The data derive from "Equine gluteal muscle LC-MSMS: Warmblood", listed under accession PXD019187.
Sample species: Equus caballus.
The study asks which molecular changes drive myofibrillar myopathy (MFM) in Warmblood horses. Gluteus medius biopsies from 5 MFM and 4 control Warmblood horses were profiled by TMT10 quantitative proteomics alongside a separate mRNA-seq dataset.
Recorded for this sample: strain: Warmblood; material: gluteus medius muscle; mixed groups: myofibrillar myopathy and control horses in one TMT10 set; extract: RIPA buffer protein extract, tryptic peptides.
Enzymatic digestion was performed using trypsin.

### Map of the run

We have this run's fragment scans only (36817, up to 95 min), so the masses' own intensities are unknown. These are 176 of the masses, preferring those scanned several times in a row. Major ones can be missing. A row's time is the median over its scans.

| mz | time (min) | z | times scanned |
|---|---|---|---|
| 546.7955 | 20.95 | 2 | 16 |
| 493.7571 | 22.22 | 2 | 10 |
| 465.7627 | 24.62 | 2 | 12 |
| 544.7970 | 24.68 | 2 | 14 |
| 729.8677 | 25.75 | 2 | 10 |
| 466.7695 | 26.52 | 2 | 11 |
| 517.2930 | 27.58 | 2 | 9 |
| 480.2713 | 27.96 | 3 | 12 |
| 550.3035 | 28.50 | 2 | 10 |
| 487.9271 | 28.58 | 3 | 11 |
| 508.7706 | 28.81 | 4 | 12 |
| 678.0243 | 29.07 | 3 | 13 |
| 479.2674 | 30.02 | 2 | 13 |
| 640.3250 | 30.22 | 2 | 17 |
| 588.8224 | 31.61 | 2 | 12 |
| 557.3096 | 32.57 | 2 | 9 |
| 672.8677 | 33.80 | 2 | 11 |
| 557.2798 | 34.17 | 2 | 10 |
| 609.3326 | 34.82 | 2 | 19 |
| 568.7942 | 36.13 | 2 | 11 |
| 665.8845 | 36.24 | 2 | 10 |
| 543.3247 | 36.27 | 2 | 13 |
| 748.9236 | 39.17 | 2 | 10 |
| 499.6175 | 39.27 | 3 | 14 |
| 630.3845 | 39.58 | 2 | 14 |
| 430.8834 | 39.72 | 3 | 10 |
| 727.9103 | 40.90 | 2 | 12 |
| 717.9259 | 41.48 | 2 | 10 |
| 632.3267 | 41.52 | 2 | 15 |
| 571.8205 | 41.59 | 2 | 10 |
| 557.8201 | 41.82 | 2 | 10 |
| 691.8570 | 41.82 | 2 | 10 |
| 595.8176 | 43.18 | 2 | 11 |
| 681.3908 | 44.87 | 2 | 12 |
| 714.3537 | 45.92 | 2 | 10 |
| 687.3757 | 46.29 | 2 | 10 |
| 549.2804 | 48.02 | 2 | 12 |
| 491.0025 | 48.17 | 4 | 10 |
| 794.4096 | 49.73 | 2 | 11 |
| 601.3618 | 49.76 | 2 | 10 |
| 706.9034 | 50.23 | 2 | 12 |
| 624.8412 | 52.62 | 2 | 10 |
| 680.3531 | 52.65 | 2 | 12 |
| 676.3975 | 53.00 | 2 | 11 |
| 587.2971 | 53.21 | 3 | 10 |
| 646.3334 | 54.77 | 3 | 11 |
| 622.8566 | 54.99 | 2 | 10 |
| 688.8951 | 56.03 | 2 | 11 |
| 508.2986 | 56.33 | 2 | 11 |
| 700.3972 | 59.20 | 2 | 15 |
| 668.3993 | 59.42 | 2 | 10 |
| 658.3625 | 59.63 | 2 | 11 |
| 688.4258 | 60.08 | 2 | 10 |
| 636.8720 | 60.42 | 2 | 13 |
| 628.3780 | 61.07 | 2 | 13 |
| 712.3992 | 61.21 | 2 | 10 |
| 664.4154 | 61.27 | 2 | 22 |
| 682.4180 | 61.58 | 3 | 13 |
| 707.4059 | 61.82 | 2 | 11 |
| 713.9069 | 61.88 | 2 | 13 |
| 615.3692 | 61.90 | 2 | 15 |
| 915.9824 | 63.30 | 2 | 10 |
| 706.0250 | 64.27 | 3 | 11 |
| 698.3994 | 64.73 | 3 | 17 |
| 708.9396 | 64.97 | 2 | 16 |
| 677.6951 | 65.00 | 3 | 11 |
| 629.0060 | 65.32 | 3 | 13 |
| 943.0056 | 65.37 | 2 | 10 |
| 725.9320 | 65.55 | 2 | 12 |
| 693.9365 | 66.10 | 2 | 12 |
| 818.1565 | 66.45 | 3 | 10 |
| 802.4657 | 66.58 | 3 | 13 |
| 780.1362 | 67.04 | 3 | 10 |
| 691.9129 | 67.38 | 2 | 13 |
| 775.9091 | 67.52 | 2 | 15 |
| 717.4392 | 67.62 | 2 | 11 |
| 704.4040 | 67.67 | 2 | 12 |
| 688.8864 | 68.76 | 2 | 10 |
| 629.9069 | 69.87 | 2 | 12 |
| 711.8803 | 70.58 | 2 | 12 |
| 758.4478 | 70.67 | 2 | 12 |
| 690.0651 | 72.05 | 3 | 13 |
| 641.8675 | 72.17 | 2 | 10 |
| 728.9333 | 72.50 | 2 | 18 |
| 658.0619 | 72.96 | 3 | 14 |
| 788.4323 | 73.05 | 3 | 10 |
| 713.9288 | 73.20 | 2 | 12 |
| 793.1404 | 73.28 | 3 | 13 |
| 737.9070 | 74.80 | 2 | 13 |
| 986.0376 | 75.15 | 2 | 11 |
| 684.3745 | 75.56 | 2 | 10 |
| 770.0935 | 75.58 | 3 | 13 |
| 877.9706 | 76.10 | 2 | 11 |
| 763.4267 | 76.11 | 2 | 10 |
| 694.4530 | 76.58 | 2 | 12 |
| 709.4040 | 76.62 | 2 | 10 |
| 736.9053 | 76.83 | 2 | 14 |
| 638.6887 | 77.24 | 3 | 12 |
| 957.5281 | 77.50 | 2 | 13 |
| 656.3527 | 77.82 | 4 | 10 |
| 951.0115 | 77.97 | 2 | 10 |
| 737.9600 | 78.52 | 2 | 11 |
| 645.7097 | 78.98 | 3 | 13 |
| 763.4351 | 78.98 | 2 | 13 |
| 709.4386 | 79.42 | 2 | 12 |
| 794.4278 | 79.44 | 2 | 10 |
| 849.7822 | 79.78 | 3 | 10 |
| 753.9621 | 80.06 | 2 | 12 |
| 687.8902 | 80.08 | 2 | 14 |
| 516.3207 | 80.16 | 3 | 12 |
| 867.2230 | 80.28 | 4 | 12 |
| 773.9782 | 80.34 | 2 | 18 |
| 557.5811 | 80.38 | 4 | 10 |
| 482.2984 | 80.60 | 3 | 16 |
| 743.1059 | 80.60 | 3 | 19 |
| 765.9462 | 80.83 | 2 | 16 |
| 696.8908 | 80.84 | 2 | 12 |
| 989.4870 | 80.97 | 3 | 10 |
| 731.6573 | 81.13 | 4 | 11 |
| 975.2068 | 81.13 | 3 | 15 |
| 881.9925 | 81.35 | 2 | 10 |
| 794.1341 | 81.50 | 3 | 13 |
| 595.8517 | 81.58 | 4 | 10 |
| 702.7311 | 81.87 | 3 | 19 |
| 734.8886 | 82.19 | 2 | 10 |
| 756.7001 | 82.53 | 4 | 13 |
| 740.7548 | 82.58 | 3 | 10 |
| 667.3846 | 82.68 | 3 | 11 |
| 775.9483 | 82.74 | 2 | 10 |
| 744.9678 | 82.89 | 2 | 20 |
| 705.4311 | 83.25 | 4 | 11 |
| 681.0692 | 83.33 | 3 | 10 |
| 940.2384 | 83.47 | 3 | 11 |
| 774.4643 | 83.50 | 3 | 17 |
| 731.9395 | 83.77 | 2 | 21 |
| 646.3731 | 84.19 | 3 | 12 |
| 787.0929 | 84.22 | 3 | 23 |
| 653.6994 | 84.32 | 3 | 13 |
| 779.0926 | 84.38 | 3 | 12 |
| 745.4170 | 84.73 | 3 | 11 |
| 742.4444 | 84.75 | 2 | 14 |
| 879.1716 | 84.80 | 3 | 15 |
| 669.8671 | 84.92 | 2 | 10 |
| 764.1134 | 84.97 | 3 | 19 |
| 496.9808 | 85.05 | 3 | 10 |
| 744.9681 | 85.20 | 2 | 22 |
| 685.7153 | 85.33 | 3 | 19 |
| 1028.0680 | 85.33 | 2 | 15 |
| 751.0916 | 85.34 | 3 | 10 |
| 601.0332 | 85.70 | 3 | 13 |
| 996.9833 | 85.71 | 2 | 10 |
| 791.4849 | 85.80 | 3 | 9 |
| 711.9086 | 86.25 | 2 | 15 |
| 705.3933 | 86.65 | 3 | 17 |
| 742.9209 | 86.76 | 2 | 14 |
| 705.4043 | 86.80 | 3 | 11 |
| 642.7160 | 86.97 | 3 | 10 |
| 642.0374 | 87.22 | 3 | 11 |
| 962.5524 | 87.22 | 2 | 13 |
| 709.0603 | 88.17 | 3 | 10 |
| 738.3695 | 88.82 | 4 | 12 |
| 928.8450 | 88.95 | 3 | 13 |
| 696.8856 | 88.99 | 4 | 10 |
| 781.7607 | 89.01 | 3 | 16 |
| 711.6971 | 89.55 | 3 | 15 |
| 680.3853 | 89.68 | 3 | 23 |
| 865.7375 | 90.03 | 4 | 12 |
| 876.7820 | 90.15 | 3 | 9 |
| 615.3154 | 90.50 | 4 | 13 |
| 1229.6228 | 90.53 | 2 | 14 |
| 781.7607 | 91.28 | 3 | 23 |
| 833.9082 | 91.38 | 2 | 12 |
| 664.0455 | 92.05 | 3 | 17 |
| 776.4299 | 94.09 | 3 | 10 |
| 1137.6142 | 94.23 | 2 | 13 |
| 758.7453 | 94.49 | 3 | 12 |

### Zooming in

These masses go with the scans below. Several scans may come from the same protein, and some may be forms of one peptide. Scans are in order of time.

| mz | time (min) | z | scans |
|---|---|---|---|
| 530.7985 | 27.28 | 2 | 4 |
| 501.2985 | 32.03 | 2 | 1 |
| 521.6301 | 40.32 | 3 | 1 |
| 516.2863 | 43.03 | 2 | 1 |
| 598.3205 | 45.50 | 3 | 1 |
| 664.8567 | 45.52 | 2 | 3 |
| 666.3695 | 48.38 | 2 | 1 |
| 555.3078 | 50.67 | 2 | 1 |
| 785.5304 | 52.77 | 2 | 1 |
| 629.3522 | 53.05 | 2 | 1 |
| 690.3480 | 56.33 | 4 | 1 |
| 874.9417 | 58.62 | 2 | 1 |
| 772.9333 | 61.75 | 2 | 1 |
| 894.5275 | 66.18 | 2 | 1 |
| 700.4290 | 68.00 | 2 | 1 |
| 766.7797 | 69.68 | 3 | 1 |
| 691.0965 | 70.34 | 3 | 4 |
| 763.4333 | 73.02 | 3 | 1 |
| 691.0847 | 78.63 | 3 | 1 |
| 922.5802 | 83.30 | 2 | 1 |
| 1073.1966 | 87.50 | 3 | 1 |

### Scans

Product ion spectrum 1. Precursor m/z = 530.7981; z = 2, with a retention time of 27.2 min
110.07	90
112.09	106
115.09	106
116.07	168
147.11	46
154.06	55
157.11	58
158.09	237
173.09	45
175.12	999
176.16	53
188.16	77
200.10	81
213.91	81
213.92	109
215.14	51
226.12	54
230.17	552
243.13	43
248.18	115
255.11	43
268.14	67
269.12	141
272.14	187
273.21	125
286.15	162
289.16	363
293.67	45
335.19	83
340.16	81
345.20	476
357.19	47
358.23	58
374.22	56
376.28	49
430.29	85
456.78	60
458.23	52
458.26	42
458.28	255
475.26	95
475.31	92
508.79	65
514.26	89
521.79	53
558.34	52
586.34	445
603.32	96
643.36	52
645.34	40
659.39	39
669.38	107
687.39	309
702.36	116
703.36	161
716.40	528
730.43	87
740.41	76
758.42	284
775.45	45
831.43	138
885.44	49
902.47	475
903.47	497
Assignment: (+229.16)-DLQTAQR (confidence 0.99)
Ion assignments:
  175.12 y1
  374.22 y3
  475.26 y4
  603.32 y5
  716.40 y6
  345.20 b1
  458.28 b2
  586.34 b3
  687.39 b4
  758.42 b5
  157.11 y1-H2O
  158.09 y1-NH3
  286.15 y2-NH3
  357.19 y3-NH3
  458.23 y4-NH3
  669.38 b4-H2O
  740.41 b5-H2O
  430.29 a2
  558.34 a3
  659.39 a4
  730.43 a5
  521.79 precursor-H2O 2+
  173.09 int. TA
  200.10 int. AQ
  112.09 immonium R-NH3
  230.17 whole tag

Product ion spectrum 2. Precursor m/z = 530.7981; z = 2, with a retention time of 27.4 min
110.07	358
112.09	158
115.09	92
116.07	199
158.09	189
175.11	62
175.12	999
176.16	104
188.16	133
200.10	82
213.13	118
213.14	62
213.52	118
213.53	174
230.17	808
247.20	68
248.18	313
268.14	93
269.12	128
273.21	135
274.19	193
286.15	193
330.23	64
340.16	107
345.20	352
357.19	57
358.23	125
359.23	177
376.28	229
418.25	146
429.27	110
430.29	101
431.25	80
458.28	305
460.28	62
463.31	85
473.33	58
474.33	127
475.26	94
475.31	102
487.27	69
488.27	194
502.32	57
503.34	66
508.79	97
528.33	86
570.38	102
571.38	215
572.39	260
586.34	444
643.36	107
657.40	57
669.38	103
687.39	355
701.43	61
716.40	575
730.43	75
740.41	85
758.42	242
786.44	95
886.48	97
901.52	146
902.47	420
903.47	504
The same precursor as scan 1 and at about the same time. The peaks in common include scan 1's b1, b2, b3, b4, b5, y1, y4 and y6.
Assignment: (+229.16)-DLQTAQR (confidence 0.99)
Ion assignments:
  175.12 y1
  475.26 y4
  716.40 y6
  345.20 b1
  458.28 b2
  586.34 b3
  687.39 b4
  758.42 b5
  886.48 b6
  158.09 y1-NH3
  286.15 y2-NH3
  357.19 y3-NH3
  669.38 b4-H2O
  740.41 b5-H2O
  430.29 a2
  730.43 a5
  112.09 immonium R-NH3
  230.17 whole tag

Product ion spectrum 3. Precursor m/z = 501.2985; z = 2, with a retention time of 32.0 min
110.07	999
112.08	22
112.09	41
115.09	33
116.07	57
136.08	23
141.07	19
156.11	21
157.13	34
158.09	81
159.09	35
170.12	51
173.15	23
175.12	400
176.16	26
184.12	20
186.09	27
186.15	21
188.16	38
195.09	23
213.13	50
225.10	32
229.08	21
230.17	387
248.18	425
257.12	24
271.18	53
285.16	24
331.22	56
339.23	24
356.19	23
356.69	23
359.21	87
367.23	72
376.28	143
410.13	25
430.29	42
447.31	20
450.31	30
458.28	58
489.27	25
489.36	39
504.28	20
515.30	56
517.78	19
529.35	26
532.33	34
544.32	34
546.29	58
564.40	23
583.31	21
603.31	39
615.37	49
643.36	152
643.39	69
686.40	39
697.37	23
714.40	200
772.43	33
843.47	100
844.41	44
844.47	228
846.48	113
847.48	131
Assignment: (+229.16)-EVGQAIR (confidence 0.99)
Ion assignments:
  175.12 y1
  544.32 y5
  643.39 y6
  359.21 b1
  458.28 b2
  515.30 b3
  643.36 b4
  714.40 b5
  158.09 y1-NH3
  271.18 y2-NH3
  697.37 b5-NH3
  331.22 a1
  430.29 a2
  615.37 a4
  686.40 a5
  257.12 int. GQA
  285.16 int. VGQ
  356.19 int. VGQA
  112.09 immonium R-NH3
  230.17 whole tag

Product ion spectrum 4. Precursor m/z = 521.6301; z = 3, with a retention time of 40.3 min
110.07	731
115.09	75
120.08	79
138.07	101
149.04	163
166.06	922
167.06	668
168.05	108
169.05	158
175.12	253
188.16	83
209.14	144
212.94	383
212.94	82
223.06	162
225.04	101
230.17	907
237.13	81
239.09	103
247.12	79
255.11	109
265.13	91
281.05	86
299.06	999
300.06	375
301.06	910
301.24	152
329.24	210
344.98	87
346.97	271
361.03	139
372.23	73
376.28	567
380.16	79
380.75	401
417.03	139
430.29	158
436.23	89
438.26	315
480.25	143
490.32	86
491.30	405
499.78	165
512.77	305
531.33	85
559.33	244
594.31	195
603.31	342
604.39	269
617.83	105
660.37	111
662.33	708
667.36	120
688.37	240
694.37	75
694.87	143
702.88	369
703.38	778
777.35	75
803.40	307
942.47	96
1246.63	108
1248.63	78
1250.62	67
Assignment: (+229.16)-VTEEDRLDK(+229.16) (confidence 0.99)
Ion assignments:
  376.28 y1
  491.30 y2
  604.39 y3
  380.75 y4 2+
  438.26 y5 2+
  617.83 y8 2+
  329.24 b1
  430.29 b2
  559.33 b3
  688.37 b4
  803.40 b5
  480.25 b6 2+
  594.31 b8 2+
  372.23 y4-NH3 2+
  942.47 b6-NH3
  301.24 a1
  531.33 a3
  660.37 a4
  230.17 whole tag

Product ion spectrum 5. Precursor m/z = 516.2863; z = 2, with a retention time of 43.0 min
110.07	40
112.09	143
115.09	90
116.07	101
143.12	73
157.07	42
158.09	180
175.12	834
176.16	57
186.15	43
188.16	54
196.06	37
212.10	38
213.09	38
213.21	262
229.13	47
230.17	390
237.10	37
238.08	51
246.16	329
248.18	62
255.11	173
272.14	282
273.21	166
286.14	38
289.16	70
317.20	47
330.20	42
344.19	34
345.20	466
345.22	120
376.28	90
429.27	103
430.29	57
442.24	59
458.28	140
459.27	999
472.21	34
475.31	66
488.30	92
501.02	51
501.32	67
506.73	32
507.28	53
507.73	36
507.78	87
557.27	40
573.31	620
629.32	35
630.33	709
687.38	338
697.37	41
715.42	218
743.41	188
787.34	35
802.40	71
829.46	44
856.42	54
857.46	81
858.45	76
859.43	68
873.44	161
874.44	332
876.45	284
Assignment: (+229.16)-DLDGLNR (confidence 0.99)
Ion assignments:
  175.12 y1
  289.16 y2
  459.27 y4
  687.38 y6
  344.19 y6 2+
  345.20 b1
  458.28 b2
  573.31 b3
  630.33 b4
  743.41 b5
  857.46 b6
  158.09 y1-NH3
  272.14 y2-NH3
  442.24 y4-NH3
  557.27 y5-NH3
  317.20 a1
  430.29 a2
  715.42 a5
  829.46 a6
  507.28 precursor-H2O 2+
  507.78 precursor-NH3 2+
  286.14 int. LDG
  112.09 immonium R-NH3
  230.17 whole tag
  858.45 b6 13C

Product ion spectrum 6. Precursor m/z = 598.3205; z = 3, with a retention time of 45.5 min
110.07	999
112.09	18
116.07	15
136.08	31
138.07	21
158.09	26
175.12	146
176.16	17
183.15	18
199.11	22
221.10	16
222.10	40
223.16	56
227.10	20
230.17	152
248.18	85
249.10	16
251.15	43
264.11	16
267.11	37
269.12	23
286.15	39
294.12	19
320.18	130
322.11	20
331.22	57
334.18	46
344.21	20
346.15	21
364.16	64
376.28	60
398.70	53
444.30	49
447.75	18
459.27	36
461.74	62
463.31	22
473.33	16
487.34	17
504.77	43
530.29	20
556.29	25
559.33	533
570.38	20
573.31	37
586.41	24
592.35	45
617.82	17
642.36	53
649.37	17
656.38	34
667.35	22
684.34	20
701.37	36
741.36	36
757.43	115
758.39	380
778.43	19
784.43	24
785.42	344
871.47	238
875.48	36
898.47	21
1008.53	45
Assignment: (+229.16)-TLDPEHLGQNGVQR (confidence 0.99)
Ion assignments:
  175.12 y1
  459.27 y4
  573.31 y5
  701.37 y6
  758.39 y7
  871.47 y8
  1008.53 y9
  504.77 y9 2+
  617.82 y11 2+
  331.22 b1
  444.30 b2
  559.33 b3
  656.38 b4
  785.42 b5
  461.74 b6 2+
  158.09 y1-NH3
  286.15 y2-NH3
  556.29 y5-NH3
  684.34 y6-NH3
  741.36 y7-NH3
  757.43 a5
  199.11 int. PE-CO
  223.16 int. HL-CO
  227.10 int. PE
  249.10 int. EH-H2O
  251.15 int. HL
  267.11 int. EH
  346.15 int. PEH-H2O
  364.16 int. PEH
  110.07 immonium H
  112.09 immonium R-NH3
  230.17 whole tag

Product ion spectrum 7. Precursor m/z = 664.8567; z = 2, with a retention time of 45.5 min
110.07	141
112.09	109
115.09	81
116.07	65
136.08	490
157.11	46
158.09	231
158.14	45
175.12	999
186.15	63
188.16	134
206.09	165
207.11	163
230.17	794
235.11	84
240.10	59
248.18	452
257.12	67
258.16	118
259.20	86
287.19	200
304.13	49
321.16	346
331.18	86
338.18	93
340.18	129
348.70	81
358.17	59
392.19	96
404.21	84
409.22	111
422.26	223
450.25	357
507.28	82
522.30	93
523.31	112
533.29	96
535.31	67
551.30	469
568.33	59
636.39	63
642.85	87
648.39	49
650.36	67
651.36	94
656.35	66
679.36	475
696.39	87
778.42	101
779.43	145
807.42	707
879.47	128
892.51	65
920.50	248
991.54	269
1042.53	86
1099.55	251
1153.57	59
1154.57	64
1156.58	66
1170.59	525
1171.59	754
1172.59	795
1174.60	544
Assignment: (+229.16)-GYTQQLAYR (confidence 0.99)
Ion assignments:
  175.12 y1
  338.18 y2
  409.22 y3
  522.30 y4
  650.36 y5
  778.42 y6
  879.47 y7
  1042.53 y8
  287.19 b1
  450.25 b2
  551.30 b3
  679.36 b4
  807.42 b5
  920.50 b6
  991.54 b7
  157.11 y1-H2O
  158.09 y1-NH3
  321.16 y2-NH3
  392.19 y3-NH3
  533.29 b3-H2O
  259.20 a1
  422.26 a2
  523.31 a3
  651.36 a4
  779.43 a5
  892.51 a6
  656.35 precursor-NH3 2+
  207.11 int. AY-CO
  235.11 int. AY
  257.12 int. QQ
  358.17 int. TQQ
  112.09 immonium R-NH3
  136.08 immonium Y
  230.17 whole tag

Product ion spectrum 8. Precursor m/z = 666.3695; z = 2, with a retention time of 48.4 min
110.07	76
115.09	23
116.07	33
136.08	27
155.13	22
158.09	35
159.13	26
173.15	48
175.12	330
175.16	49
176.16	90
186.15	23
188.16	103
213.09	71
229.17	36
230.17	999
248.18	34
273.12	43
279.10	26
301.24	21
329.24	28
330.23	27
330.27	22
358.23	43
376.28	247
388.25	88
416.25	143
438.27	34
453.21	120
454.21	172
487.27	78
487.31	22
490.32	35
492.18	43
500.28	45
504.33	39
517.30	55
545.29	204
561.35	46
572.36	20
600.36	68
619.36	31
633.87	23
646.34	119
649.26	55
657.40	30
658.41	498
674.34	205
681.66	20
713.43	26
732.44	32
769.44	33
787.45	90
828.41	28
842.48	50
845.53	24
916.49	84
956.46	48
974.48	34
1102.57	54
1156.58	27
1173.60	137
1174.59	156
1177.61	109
Assignment: (+229.16)-WEEPGQK(+229.16) (confidence 0.99)
Ion assignments:
  376.28 y1
  504.33 y2
  561.35 y3
  658.41 y4
  787.45 y5
  916.49 y6
  416.25 b1
  545.29 b2
  674.34 b3
  828.41 b5
  956.46 b6
  487.31 y2-NH3
  769.44 y5-H2O
  388.25 a1
  517.30 a2
  646.34 a3
  230.17 whole tag

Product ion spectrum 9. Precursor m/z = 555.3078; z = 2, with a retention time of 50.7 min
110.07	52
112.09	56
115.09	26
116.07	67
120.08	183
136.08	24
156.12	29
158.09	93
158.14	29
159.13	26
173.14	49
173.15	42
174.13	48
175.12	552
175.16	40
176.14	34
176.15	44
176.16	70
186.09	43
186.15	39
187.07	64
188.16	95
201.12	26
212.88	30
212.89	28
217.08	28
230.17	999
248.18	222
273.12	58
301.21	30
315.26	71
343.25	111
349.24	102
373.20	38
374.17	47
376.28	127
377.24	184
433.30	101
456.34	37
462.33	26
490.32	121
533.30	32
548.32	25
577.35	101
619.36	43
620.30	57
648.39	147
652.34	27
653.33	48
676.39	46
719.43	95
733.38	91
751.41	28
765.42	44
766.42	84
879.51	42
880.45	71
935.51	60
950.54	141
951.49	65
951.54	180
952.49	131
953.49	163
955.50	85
Assignment: (+229.16)-FLSAATDR (confidence 0.99)
Ion assignments:
  175.12 y1
  620.30 y6
  733.38 y7
  377.24 b1
  490.32 b2
  577.35 b3
  648.39 b4
  719.43 b5
  935.51 b7
  158.09 y1-NH3
  273.12 y2-NH3
  374.17 y3-NH3
  349.24 a1
  462.33 a2
  112.09 immonium R-NH3
  120.08 immonium F
  230.17 whole tag

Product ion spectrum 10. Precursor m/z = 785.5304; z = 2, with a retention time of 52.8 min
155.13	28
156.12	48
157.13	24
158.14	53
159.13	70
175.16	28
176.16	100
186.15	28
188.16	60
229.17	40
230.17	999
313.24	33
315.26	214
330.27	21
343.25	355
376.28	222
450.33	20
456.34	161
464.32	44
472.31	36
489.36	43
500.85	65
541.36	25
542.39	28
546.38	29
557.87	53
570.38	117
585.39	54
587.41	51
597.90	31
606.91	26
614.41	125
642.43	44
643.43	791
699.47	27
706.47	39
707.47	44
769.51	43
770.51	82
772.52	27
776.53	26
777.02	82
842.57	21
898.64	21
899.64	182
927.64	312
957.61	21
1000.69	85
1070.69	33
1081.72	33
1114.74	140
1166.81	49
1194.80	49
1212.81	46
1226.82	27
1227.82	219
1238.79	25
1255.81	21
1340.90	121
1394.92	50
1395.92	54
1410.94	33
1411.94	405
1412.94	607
Assignment: (+229.16)-ILNK(+229.16)PGLK(+229.16) (confidence 0.99)
Ion assignments:
  376.28 y1
  489.36 y2
  546.38 y3
  643.43 y4
  1000.69 y5
  500.85 y5 2+
  1114.74 y6
  557.87 y6 2+
  1227.82 y7
  614.41 y7 2+
  343.25 b1
  456.34 b2
  570.38 b3
  927.64 b4
  464.32 b4 2+
  1081.72 b6
  541.36 b6 2+
  1194.80 b7
  597.90 b7 2+
  315.26 a1
  542.39 a3
  899.64 a4
  1166.81 a7
  776.53 precursor-H2O 2+
  777.02 precursor-NH3 2+
  472.31 int. NK(+229.16)
  585.39 int. LNK(+229.16)
  230.17 whole tag

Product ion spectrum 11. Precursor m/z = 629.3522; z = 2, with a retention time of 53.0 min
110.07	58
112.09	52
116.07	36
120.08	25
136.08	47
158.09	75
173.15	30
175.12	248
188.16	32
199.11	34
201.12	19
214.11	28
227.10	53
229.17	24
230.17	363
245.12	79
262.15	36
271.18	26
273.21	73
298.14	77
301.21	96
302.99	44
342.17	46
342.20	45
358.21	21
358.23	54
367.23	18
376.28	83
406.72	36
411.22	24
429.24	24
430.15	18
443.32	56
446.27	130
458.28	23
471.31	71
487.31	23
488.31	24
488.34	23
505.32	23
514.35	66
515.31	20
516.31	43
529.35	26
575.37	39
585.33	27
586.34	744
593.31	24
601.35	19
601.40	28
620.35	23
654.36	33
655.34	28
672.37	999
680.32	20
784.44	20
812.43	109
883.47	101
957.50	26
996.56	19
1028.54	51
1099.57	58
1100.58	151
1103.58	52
Assignment: (+229.16)-AGLDPEALSR (confidence 0.99)
Ion assignments:
  175.12 y1
  262.15 y2
  446.27 y4
  672.37 y6
  957.50 y9
  301.21 b1
  358.23 b2
  471.31 b3
  586.34 b4
  812.43 b6
  883.47 b7
  996.56 b8
  158.09 y1-NH3
  245.12 y2-NH3
  358.21 y3-NH3
  429.24 y4-NH3
  654.36 y6-H2O
  655.34 y6-NH3
  273.21 a1
  443.32 a3
  784.44 a6
  620.35 precursor-H2O 2+
  199.11 int. PE-CO
  201.12 int. LS
  227.10 int. PE
  298.14 int. PEA
  411.22 int. PEAL
  112.09 immonium R-NH3
  230.17 whole tag

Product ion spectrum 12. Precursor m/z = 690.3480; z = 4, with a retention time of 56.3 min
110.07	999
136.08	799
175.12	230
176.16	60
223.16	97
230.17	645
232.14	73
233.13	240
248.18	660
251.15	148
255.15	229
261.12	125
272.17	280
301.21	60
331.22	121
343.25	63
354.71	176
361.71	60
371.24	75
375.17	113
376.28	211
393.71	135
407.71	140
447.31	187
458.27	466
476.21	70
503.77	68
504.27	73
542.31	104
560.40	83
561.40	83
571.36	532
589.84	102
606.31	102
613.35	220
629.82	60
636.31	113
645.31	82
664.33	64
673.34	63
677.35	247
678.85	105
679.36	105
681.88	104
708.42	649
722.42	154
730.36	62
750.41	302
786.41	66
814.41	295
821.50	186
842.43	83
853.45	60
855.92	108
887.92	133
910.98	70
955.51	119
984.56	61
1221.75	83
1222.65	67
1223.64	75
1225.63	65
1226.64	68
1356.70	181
Assignment: (+229.16)-TM(+15.99)QAHPYNTLGGSGNYLHLSVPR (confidence 0.99)
Ion assignments:
  175.12 y1
  272.17 y2
  371.24 y3
  458.27 y4
  571.36 y5
  708.42 y6
  354.71 y6 2+
  821.50 y7
  984.56 y8
  1356.70 y13
  678.85 y13 2+
  331.22 b1
  606.31 b3
  677.35 b4
  814.41 b5
  407.71 b5 2+
  645.31 b9 2+
  730.36 b11 2+
  887.92 b15 2+
  255.15 y2-NH3
  1225.63 y11-NH3
  542.31 b3-CH4SO
  613.35 b4-CH4SO
  750.41 b5-CH4SO
  636.31 b9-H2O 2+
  786.41 a5
  223.16 int. LH-CO
  233.13 int. PY-CO
  251.15 int. LH
  261.12 int. PY
  375.17 int. PYN
  476.21 int. PYNT
  110.07 immonium H
  136.08 immonium Y
  230.17 whole tag
  679.36 y13 2+ 13C
  1226.64 y11-NH3 13C

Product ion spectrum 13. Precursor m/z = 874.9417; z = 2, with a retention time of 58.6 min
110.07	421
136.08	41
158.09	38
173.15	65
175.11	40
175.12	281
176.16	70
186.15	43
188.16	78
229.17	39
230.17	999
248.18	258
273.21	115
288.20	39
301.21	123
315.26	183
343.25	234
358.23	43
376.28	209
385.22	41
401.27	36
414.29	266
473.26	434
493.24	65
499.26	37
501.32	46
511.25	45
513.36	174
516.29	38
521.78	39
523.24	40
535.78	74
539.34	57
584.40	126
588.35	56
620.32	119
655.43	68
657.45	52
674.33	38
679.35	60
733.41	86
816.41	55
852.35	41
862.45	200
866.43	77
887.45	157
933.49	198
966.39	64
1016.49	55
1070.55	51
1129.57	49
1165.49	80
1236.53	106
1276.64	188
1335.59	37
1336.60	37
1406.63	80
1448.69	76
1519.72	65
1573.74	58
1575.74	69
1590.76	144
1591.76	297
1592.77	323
Assignment: (+229.16)-AGDFLEAHYNNLR (confidence 0.99)
Ion assignments:
  175.12 y1
  288.20 y2
  516.29 y4
  679.35 y5
  816.41 y6
  887.45 y7
  1016.49 y8
  1129.57 y9
  1276.64 y10
  1448.69 y12
  301.21 b1
  358.23 b2
  473.26 b3
  620.32 b4
  733.41 b5
  862.45 b6
  933.49 b7
  1070.55 b8
  535.78 b8 2+
  674.33 b10 2+
  158.09 y1-NH3
  385.22 y3-NH3
  499.26 y4-NH3
  273.21 a1
  866.43 precursor-NH3 2+
  110.07 immonium H
  136.08 immonium Y
  230.17 whole tag

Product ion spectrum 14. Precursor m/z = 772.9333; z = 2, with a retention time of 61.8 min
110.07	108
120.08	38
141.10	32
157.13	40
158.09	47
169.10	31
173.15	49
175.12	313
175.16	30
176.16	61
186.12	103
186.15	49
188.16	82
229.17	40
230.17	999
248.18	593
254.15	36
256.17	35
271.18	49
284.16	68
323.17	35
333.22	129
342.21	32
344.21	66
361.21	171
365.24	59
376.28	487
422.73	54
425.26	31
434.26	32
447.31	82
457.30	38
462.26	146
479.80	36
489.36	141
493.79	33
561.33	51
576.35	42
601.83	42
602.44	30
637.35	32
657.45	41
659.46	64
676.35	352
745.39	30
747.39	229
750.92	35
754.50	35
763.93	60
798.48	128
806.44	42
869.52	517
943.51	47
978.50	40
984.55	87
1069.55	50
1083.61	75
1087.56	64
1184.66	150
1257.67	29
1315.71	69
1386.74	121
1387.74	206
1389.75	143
Assignment: (+229.16)-MTVDAPVGSVALR (confidence 0.99)
Ion assignments:
  175.12 y1
  798.48 y8
  869.52 y9
  984.55 y10
  1083.61 y11
  1184.66 y12
  361.21 b1
  462.26 b2
  561.33 b3
  676.35 b4
  747.39 b5
  943.51 b7
  1087.56 b9
  1257.67 b11
  158.09 y1-NH3
  271.18 y2-NH3
  342.21 y3-NH3
  1069.55 b9-H2O
  333.22 a1
  434.26 a2
  763.93 precursor-H2O 2+
  254.15 int. PVG
  230.17 whole tag

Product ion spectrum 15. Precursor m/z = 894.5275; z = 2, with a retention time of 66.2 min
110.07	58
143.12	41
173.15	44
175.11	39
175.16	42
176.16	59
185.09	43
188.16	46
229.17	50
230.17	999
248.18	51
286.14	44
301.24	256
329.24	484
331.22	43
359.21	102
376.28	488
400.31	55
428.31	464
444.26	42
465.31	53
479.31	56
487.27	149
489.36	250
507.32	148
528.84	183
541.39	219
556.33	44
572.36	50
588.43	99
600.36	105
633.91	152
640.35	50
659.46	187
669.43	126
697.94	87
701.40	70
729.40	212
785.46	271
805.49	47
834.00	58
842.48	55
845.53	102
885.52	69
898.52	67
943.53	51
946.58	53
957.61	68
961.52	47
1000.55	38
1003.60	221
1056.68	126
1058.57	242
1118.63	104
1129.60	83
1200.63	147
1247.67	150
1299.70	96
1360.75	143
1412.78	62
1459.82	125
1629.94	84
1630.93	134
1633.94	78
Assignment: (+229.16)-VVIEDGTGEAVLK(+229.16) (confidence 0.99)
Ion assignments:
  376.28 y1
  489.36 y2
  588.43 y3
  659.46 y4
  845.53 y6
  946.58 y7
  1003.60 y8
  1118.63 y9
  1247.67 y10
  1360.75 y11
  1459.82 y12
  329.24 b1
  428.31 b2
  541.39 b3
  785.46 b5
  842.48 b6
  943.53 b7
  1000.55 b8
  1129.60 b9
  1200.63 b10
  1299.70 b11
  1412.78 b12
  301.24 a1
  400.31 a2
  885.52 precursor-H2O 2+
  230.17 whole tag

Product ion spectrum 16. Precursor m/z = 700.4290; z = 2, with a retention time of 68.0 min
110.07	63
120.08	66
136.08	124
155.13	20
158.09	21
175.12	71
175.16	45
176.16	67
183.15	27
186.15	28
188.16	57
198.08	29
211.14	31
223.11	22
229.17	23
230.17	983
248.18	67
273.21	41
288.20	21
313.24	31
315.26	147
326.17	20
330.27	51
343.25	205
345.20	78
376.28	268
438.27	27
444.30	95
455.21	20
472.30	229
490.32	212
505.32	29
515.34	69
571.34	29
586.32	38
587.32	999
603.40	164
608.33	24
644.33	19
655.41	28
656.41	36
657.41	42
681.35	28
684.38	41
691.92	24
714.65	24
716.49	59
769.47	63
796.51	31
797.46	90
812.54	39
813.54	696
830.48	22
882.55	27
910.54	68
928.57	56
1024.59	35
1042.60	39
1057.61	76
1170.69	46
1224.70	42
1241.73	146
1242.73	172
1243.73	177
Assignment: (+229.16)-LEDPLLNK(+229.16) (confidence 0.99)
Ion assignments:
  376.28 y1
  490.32 y2
  603.40 y3
  716.49 y4
  813.54 y5
  928.57 y6
  1057.61 y7
  343.25 b1
  472.30 b2
  587.32 b3
  684.38 b4
  797.46 b5
  910.54 b6
  1024.59 b7
  796.51 y5-NH3
  315.26 a1
  444.30 a2
  769.47 a5
  882.55 a6
  691.92 precursor-NH3 2+
  183.15 int. PL-CO
  211.14 int. PL
  326.17 int. DPL
  438.27 int. PLLN
  455.21 int. EDPL
  230.17 whole tag

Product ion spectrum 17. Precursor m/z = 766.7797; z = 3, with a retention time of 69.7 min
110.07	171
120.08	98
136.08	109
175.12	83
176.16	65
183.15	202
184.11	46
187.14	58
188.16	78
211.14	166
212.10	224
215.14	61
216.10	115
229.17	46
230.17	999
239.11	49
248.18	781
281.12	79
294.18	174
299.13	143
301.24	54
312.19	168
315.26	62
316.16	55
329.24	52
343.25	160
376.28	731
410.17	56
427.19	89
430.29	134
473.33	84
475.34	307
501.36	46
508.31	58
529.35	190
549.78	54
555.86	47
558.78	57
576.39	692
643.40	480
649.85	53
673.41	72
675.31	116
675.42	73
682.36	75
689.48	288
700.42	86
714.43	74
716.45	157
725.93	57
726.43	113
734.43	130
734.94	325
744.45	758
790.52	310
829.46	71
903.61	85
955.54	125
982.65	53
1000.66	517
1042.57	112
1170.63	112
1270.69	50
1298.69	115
Assignment: (+229.16)-LSVNTPNSQQPLTITVK(+229.16) (confidence 0.99)
Ion assignments:
  376.28 y1
  475.34 y2
  576.39 y3
  689.48 y4
  790.52 y5
  903.61 y6
  1000.66 y7
  343.25 b1
  430.29 b2
  529.35 b3
  643.40 b4
  744.45 b5
  955.54 b7
  1042.57 b8
  1170.63 b9
  1298.69 b10
  982.65 y7-H2O
  555.86 y8-H2O 2+
  726.43 b5-H2O
  315.26 a1
  501.36 a3
  716.45 a5
  1270.69 a10
  183.15 int. PL-CO
  184.11 int. PN-CO
  187.14 int. LT-CO
  211.14 int. PL
  212.10 int. PN
  215.14 int. LT
  216.10 int. NT
  281.12 int. PNS-H2O
  294.18 int. PLT-H2O
  299.13 int. PNS
  312.19 int. PLT
  427.19 int. NTPN
  230.17 whole tag

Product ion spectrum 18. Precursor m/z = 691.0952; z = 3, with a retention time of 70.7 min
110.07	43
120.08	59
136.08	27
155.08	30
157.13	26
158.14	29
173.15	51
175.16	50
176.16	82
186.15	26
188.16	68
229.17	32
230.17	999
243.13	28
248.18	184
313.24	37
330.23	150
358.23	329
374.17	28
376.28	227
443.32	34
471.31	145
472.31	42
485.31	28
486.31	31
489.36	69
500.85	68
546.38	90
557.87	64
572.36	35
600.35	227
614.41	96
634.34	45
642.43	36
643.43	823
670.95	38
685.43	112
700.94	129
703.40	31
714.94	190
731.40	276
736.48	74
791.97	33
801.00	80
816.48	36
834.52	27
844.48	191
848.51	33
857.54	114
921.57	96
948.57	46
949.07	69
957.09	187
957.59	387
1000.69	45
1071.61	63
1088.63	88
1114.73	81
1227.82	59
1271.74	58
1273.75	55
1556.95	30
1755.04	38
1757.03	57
Against scan 10, this peptide measures about 501.22 Da heavier. Recurring here: scan 10's y3, y4, y5, y5 2+, y6, y6 2+, y7 and y7 2+. Shifted by that mass, divided by the ion's charge: that scan's b1 to 844.48 (b5 here), b3 to 1071.61 (b7 here), b4 2+ to 714.94 (b8 2+ here), b6 2+ to 791.97 (b10 2+ here), b7 2+ to 848.51 (b11 2+ here).
Assignment: (+229.16)-QLEMILNK(+229.16)PGLK(+229.16) (confidence 0.99)
Ion assignments:
  376.28 y1
  489.36 y2
  546.38 y3
  643.43 y4
  1000.69 y5
  500.85 y5 2+
  1114.73 y6
  557.87 y6 2+
  1227.82 y7
  614.41 y7 2+
  670.95 y8 2+
  736.48 y9 2+
  801.00 y10 2+
  857.54 y11 2+
  358.23 b1
  471.31 b2
  600.35 b3
  731.40 b4
  844.48 b5
  1071.61 b7
  714.94 b8 2+
  791.97 b10 2+
  848.51 b11 2+
  330.23 a1
  443.32 a2
  572.36 a3
  703.40 a4
  816.48 a5
  685.43 precursor-NH3 3+
  155.08 int. PG
  243.13 int. LE
  374.17 int. LEM
  472.31 int. NK(+229.16)
  230.17 whole tag

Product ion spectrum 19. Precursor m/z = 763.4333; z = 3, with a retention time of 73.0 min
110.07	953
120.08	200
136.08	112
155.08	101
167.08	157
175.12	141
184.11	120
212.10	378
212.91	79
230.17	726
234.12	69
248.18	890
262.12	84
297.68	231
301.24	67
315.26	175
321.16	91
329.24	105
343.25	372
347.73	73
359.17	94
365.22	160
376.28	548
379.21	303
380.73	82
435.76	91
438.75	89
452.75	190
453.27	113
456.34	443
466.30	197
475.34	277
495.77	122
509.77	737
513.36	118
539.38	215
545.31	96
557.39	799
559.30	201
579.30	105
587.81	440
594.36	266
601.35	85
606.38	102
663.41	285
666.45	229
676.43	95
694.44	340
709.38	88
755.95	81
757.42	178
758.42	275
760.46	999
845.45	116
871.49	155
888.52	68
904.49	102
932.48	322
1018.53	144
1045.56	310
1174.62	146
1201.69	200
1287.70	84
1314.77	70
Assignment: (+229.16)-VHQYFNVGLIQPGMVK(+229.16) (confidence 0.99)
Ion assignments:
  376.28 y1
  475.34 y2
  606.38 y3
  663.41 y4
  760.46 y5
  380.73 y5 2+
  888.52 y6
  329.24 b1
  466.30 b2
  594.36 b3
  297.68 b3 2+
  757.42 b4
  379.21 b4 2+
  904.49 b5
  452.75 b5 2+
  1018.53 b6
  509.77 b6 2+
  559.30 b7 2+
  1174.62 b8
  587.81 b8 2+
  1287.70 b9
  871.49 y6-NH3
  579.30 b8-NH3 2+
  301.24 a1
  155.08 int. PG
  234.12 int. FN-CO
  262.12 int. FN
  110.07 immonium H
  120.08 immonium F
  136.08 immonium Y
  230.17 whole tag

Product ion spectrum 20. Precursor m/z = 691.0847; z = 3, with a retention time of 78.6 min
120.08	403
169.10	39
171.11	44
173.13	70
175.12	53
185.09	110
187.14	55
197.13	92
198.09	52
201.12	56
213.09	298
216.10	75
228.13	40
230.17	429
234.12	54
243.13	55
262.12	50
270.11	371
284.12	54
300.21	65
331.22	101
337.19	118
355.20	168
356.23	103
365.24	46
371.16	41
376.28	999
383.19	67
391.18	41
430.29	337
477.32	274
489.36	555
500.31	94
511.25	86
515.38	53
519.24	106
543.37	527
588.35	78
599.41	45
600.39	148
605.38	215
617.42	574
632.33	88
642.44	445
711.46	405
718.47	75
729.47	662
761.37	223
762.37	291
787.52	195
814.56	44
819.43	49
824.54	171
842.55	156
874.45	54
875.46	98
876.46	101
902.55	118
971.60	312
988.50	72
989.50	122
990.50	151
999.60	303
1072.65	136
Assignment: (+229.16)-TVIVSIETPDGIQIK(+229.16) (confidence 0.99)
Ion assignments:
  376.28 y1
  489.36 y2
  617.42 y3
  787.52 y5
  902.55 y6
  999.60 y7
  500.31 y7 2+
  331.22 b1
  430.29 b2
  543.37 b3
  642.44 b4
  729.47 b5
  842.55 b6
  971.60 b7
  1072.65 b8
  599.41 y3-H2O
  600.39 y3-NH3
  711.46 b5-H2O
  824.54 b6-H2O
  515.38 a3
  814.56 a6
  171.11 int. GI
  173.13 int. SI-CO
  185.09 int. PD-CO
  201.12 int. SI
  213.09 int. PD
  243.13 int. IE
  270.11 int. PDG
  371.16 int. TPDG
  383.19 int. PDGI
  511.25 int. PDGIQ
  230.17 whole tag

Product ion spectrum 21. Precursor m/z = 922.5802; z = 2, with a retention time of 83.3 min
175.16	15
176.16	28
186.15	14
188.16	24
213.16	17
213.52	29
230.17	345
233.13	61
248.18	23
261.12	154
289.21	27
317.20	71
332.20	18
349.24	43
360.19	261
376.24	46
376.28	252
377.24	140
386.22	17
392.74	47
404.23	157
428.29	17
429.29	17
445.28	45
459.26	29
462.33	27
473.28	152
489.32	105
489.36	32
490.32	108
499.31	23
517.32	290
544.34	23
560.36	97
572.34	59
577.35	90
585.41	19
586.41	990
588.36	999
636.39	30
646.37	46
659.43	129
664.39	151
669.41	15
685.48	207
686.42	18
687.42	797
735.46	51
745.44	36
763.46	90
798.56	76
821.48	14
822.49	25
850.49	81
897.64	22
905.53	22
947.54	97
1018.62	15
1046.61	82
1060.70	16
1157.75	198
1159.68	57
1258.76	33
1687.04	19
Assignment: (+229.16)-SSLAVPYVIVPLK(+229.16) (confidence 0.99)
Ion assignments:
  376.28 y1
  489.36 y2
  586.41 y3
  685.48 y4
  798.56 y5
  897.64 y6
  1060.70 y7
  1157.75 y8
  317.20 b1
  404.23 b2
  517.32 b3
  588.36 b4
  687.42 b5
  947.54 b7
  1046.61 b8
  1159.68 b9
  1258.76 b10
  386.22 b2-H2O
  499.31 b3-H2O
  669.41 b5-H2O
  289.21 a1
  376.24 a2
  489.32 a3
  560.36 a4
  659.43 a5
  1018.62 a8
  213.16 int. VI
  233.13 int. PY-CO
  261.12 int. PY
  360.19 int. VPY
  459.26 int. VPYV
  473.28 int. PYVI
  572.34 int. PYVIV
  230.17 whole tag

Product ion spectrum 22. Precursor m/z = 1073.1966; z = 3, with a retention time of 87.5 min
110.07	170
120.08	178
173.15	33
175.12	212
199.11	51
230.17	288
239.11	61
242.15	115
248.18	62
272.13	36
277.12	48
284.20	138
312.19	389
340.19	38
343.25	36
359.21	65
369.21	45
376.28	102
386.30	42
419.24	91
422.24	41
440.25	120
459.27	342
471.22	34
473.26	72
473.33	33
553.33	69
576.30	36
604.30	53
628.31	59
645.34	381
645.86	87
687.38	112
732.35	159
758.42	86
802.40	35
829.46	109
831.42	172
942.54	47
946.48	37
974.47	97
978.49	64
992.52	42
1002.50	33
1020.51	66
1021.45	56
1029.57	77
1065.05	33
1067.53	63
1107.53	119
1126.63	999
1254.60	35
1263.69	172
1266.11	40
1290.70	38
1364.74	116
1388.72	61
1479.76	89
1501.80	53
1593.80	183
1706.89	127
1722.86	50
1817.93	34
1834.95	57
Compared with scan 5, the neutral mass is about 2186.01 Da heavier. The peaks in common include that scan's y1, y4 and y6.
Assignment: (+229.16)-ENMQVFEFQLTSEDMK(+229.16)DLDGLNR (confidence 0.99)
Ion assignments:
  175.12 y1
  459.27 y4
  687.38 y6
  802.40 y7
  1290.70 y9
  645.86 y9 2+
  1722.86 y13
  359.21 b1
  473.26 b2
  604.30 b3
  732.35 b4
  831.42 b5
  978.49 b6
  1107.53 b7
  1254.60 b8
  1266.11 b17 2+
  272.13 y2-NH3
  1388.72 y10-NH3
  1817.93 y14-H2O
  576.30 a3
  1067.53 precursor-NH3 3+
  120.08 immonium F
  230.17 whole tag

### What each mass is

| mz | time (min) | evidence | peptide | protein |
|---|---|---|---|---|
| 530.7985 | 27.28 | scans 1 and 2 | (+229.16)-DLQTAQR | Complement C3 (A0A9L0RG95) |
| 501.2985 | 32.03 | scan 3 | (+229.16)-EVGQAIR | PGFS |
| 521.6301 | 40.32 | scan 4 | (+229.16)-VTEEDRLDK(+229.16) | Complement C3 (A0A9L0RG95) |
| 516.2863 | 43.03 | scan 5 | (+229.16)-DLDGLNR | PGFS |
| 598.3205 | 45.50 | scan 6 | (+229.16)-TLDPEHLGQNGVQR | Complement C3 (A0A9L0RG95) |
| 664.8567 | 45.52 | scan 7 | (+229.16)-GYTQQLAYR | Complement C3 (A0A9L0RG95) |
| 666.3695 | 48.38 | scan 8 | (+229.16)-WEEPGQK(+229.16) | Complement C3 (A0A9L0RG95) |
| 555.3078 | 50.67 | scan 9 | (+229.16)-FLSAATDR | Complement C3 (A0A9L0RG95) |
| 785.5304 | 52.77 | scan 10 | (+229.16)-ILNK(+229.16)PGLK(+229.16) | PGFS (or a close relative) |
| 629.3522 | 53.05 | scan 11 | (+229.16)-AGLDPEALSR | RGN |
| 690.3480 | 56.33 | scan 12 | (+229.16)-TM(+15.99)QAHPYNTLGGSGNYLHLSVPR | Complement C3 (A0A9L0RG95) |
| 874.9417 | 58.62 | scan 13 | (+229.16)-AGDFLEAHYNNLR | Complement C3 (A0A9L0RG95) |
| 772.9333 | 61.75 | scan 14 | (+229.16)-MTVDAPVGSVALR | RGN |
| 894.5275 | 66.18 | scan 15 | (+229.16)-VVIEDGTGEAVLK(+229.16) | Complement C3 (A0A9L0RG95) |
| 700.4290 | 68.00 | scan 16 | (+229.16)-LEDPLLNK(+229.16) | Complement C3 (A0A9L0RG95) |
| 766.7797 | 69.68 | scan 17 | (+229.16)-LSVNTPNSQQPLTITVK(+229.16) | a variant or close relative of Complement C3 (A0A9L0RG95) |
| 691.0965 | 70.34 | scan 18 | (+229.16)-QLEMILNK(+229.16)PGLK(+229.16) | PGFS (or a close relative) |
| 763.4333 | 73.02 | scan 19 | (+229.16)-VHQYFNVGLIQPGMVK(+229.16) | Complement C3 (A0A9L0RG95) |
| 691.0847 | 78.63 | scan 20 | (+229.16)-TVIVSIETPDGIQIK(+229.16) | Complement C3 (A0A9L0RG95) |
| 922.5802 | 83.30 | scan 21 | (+229.16)-SSLAVPYVIVPLK(+229.16) | Complement C3 (A0A9L0RG95) |
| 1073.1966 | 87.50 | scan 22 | (+229.16)-ENMQVFEFQLTSEDMK(+229.16)DLDGLNR | PGFS |

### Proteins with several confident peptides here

- Scans 1, 2, 4, 6, 7, 8, 9, 12, 13, 15, 16, 17, 19, 20 and 21: 14 peptides of Complement C3 (C3, A0A9L0RG95) or of its close relatives.
- Scans 3, 5, 10, 18 and 22: 5 peptides of Aldo-keto reductase family 1 member C23-like protein (PGFS, Q6W8P9). These scans cover residues 60-66, 172-183 and 279-301 of its 323 residues. 2 of the peptides could also come from a close relative.
- Scans 11 and 14: 2 peptides of Regucalcin (RGN, A0A9L0TQU8). These scans cover residues 52-64 and 292-301 of its 326 residues.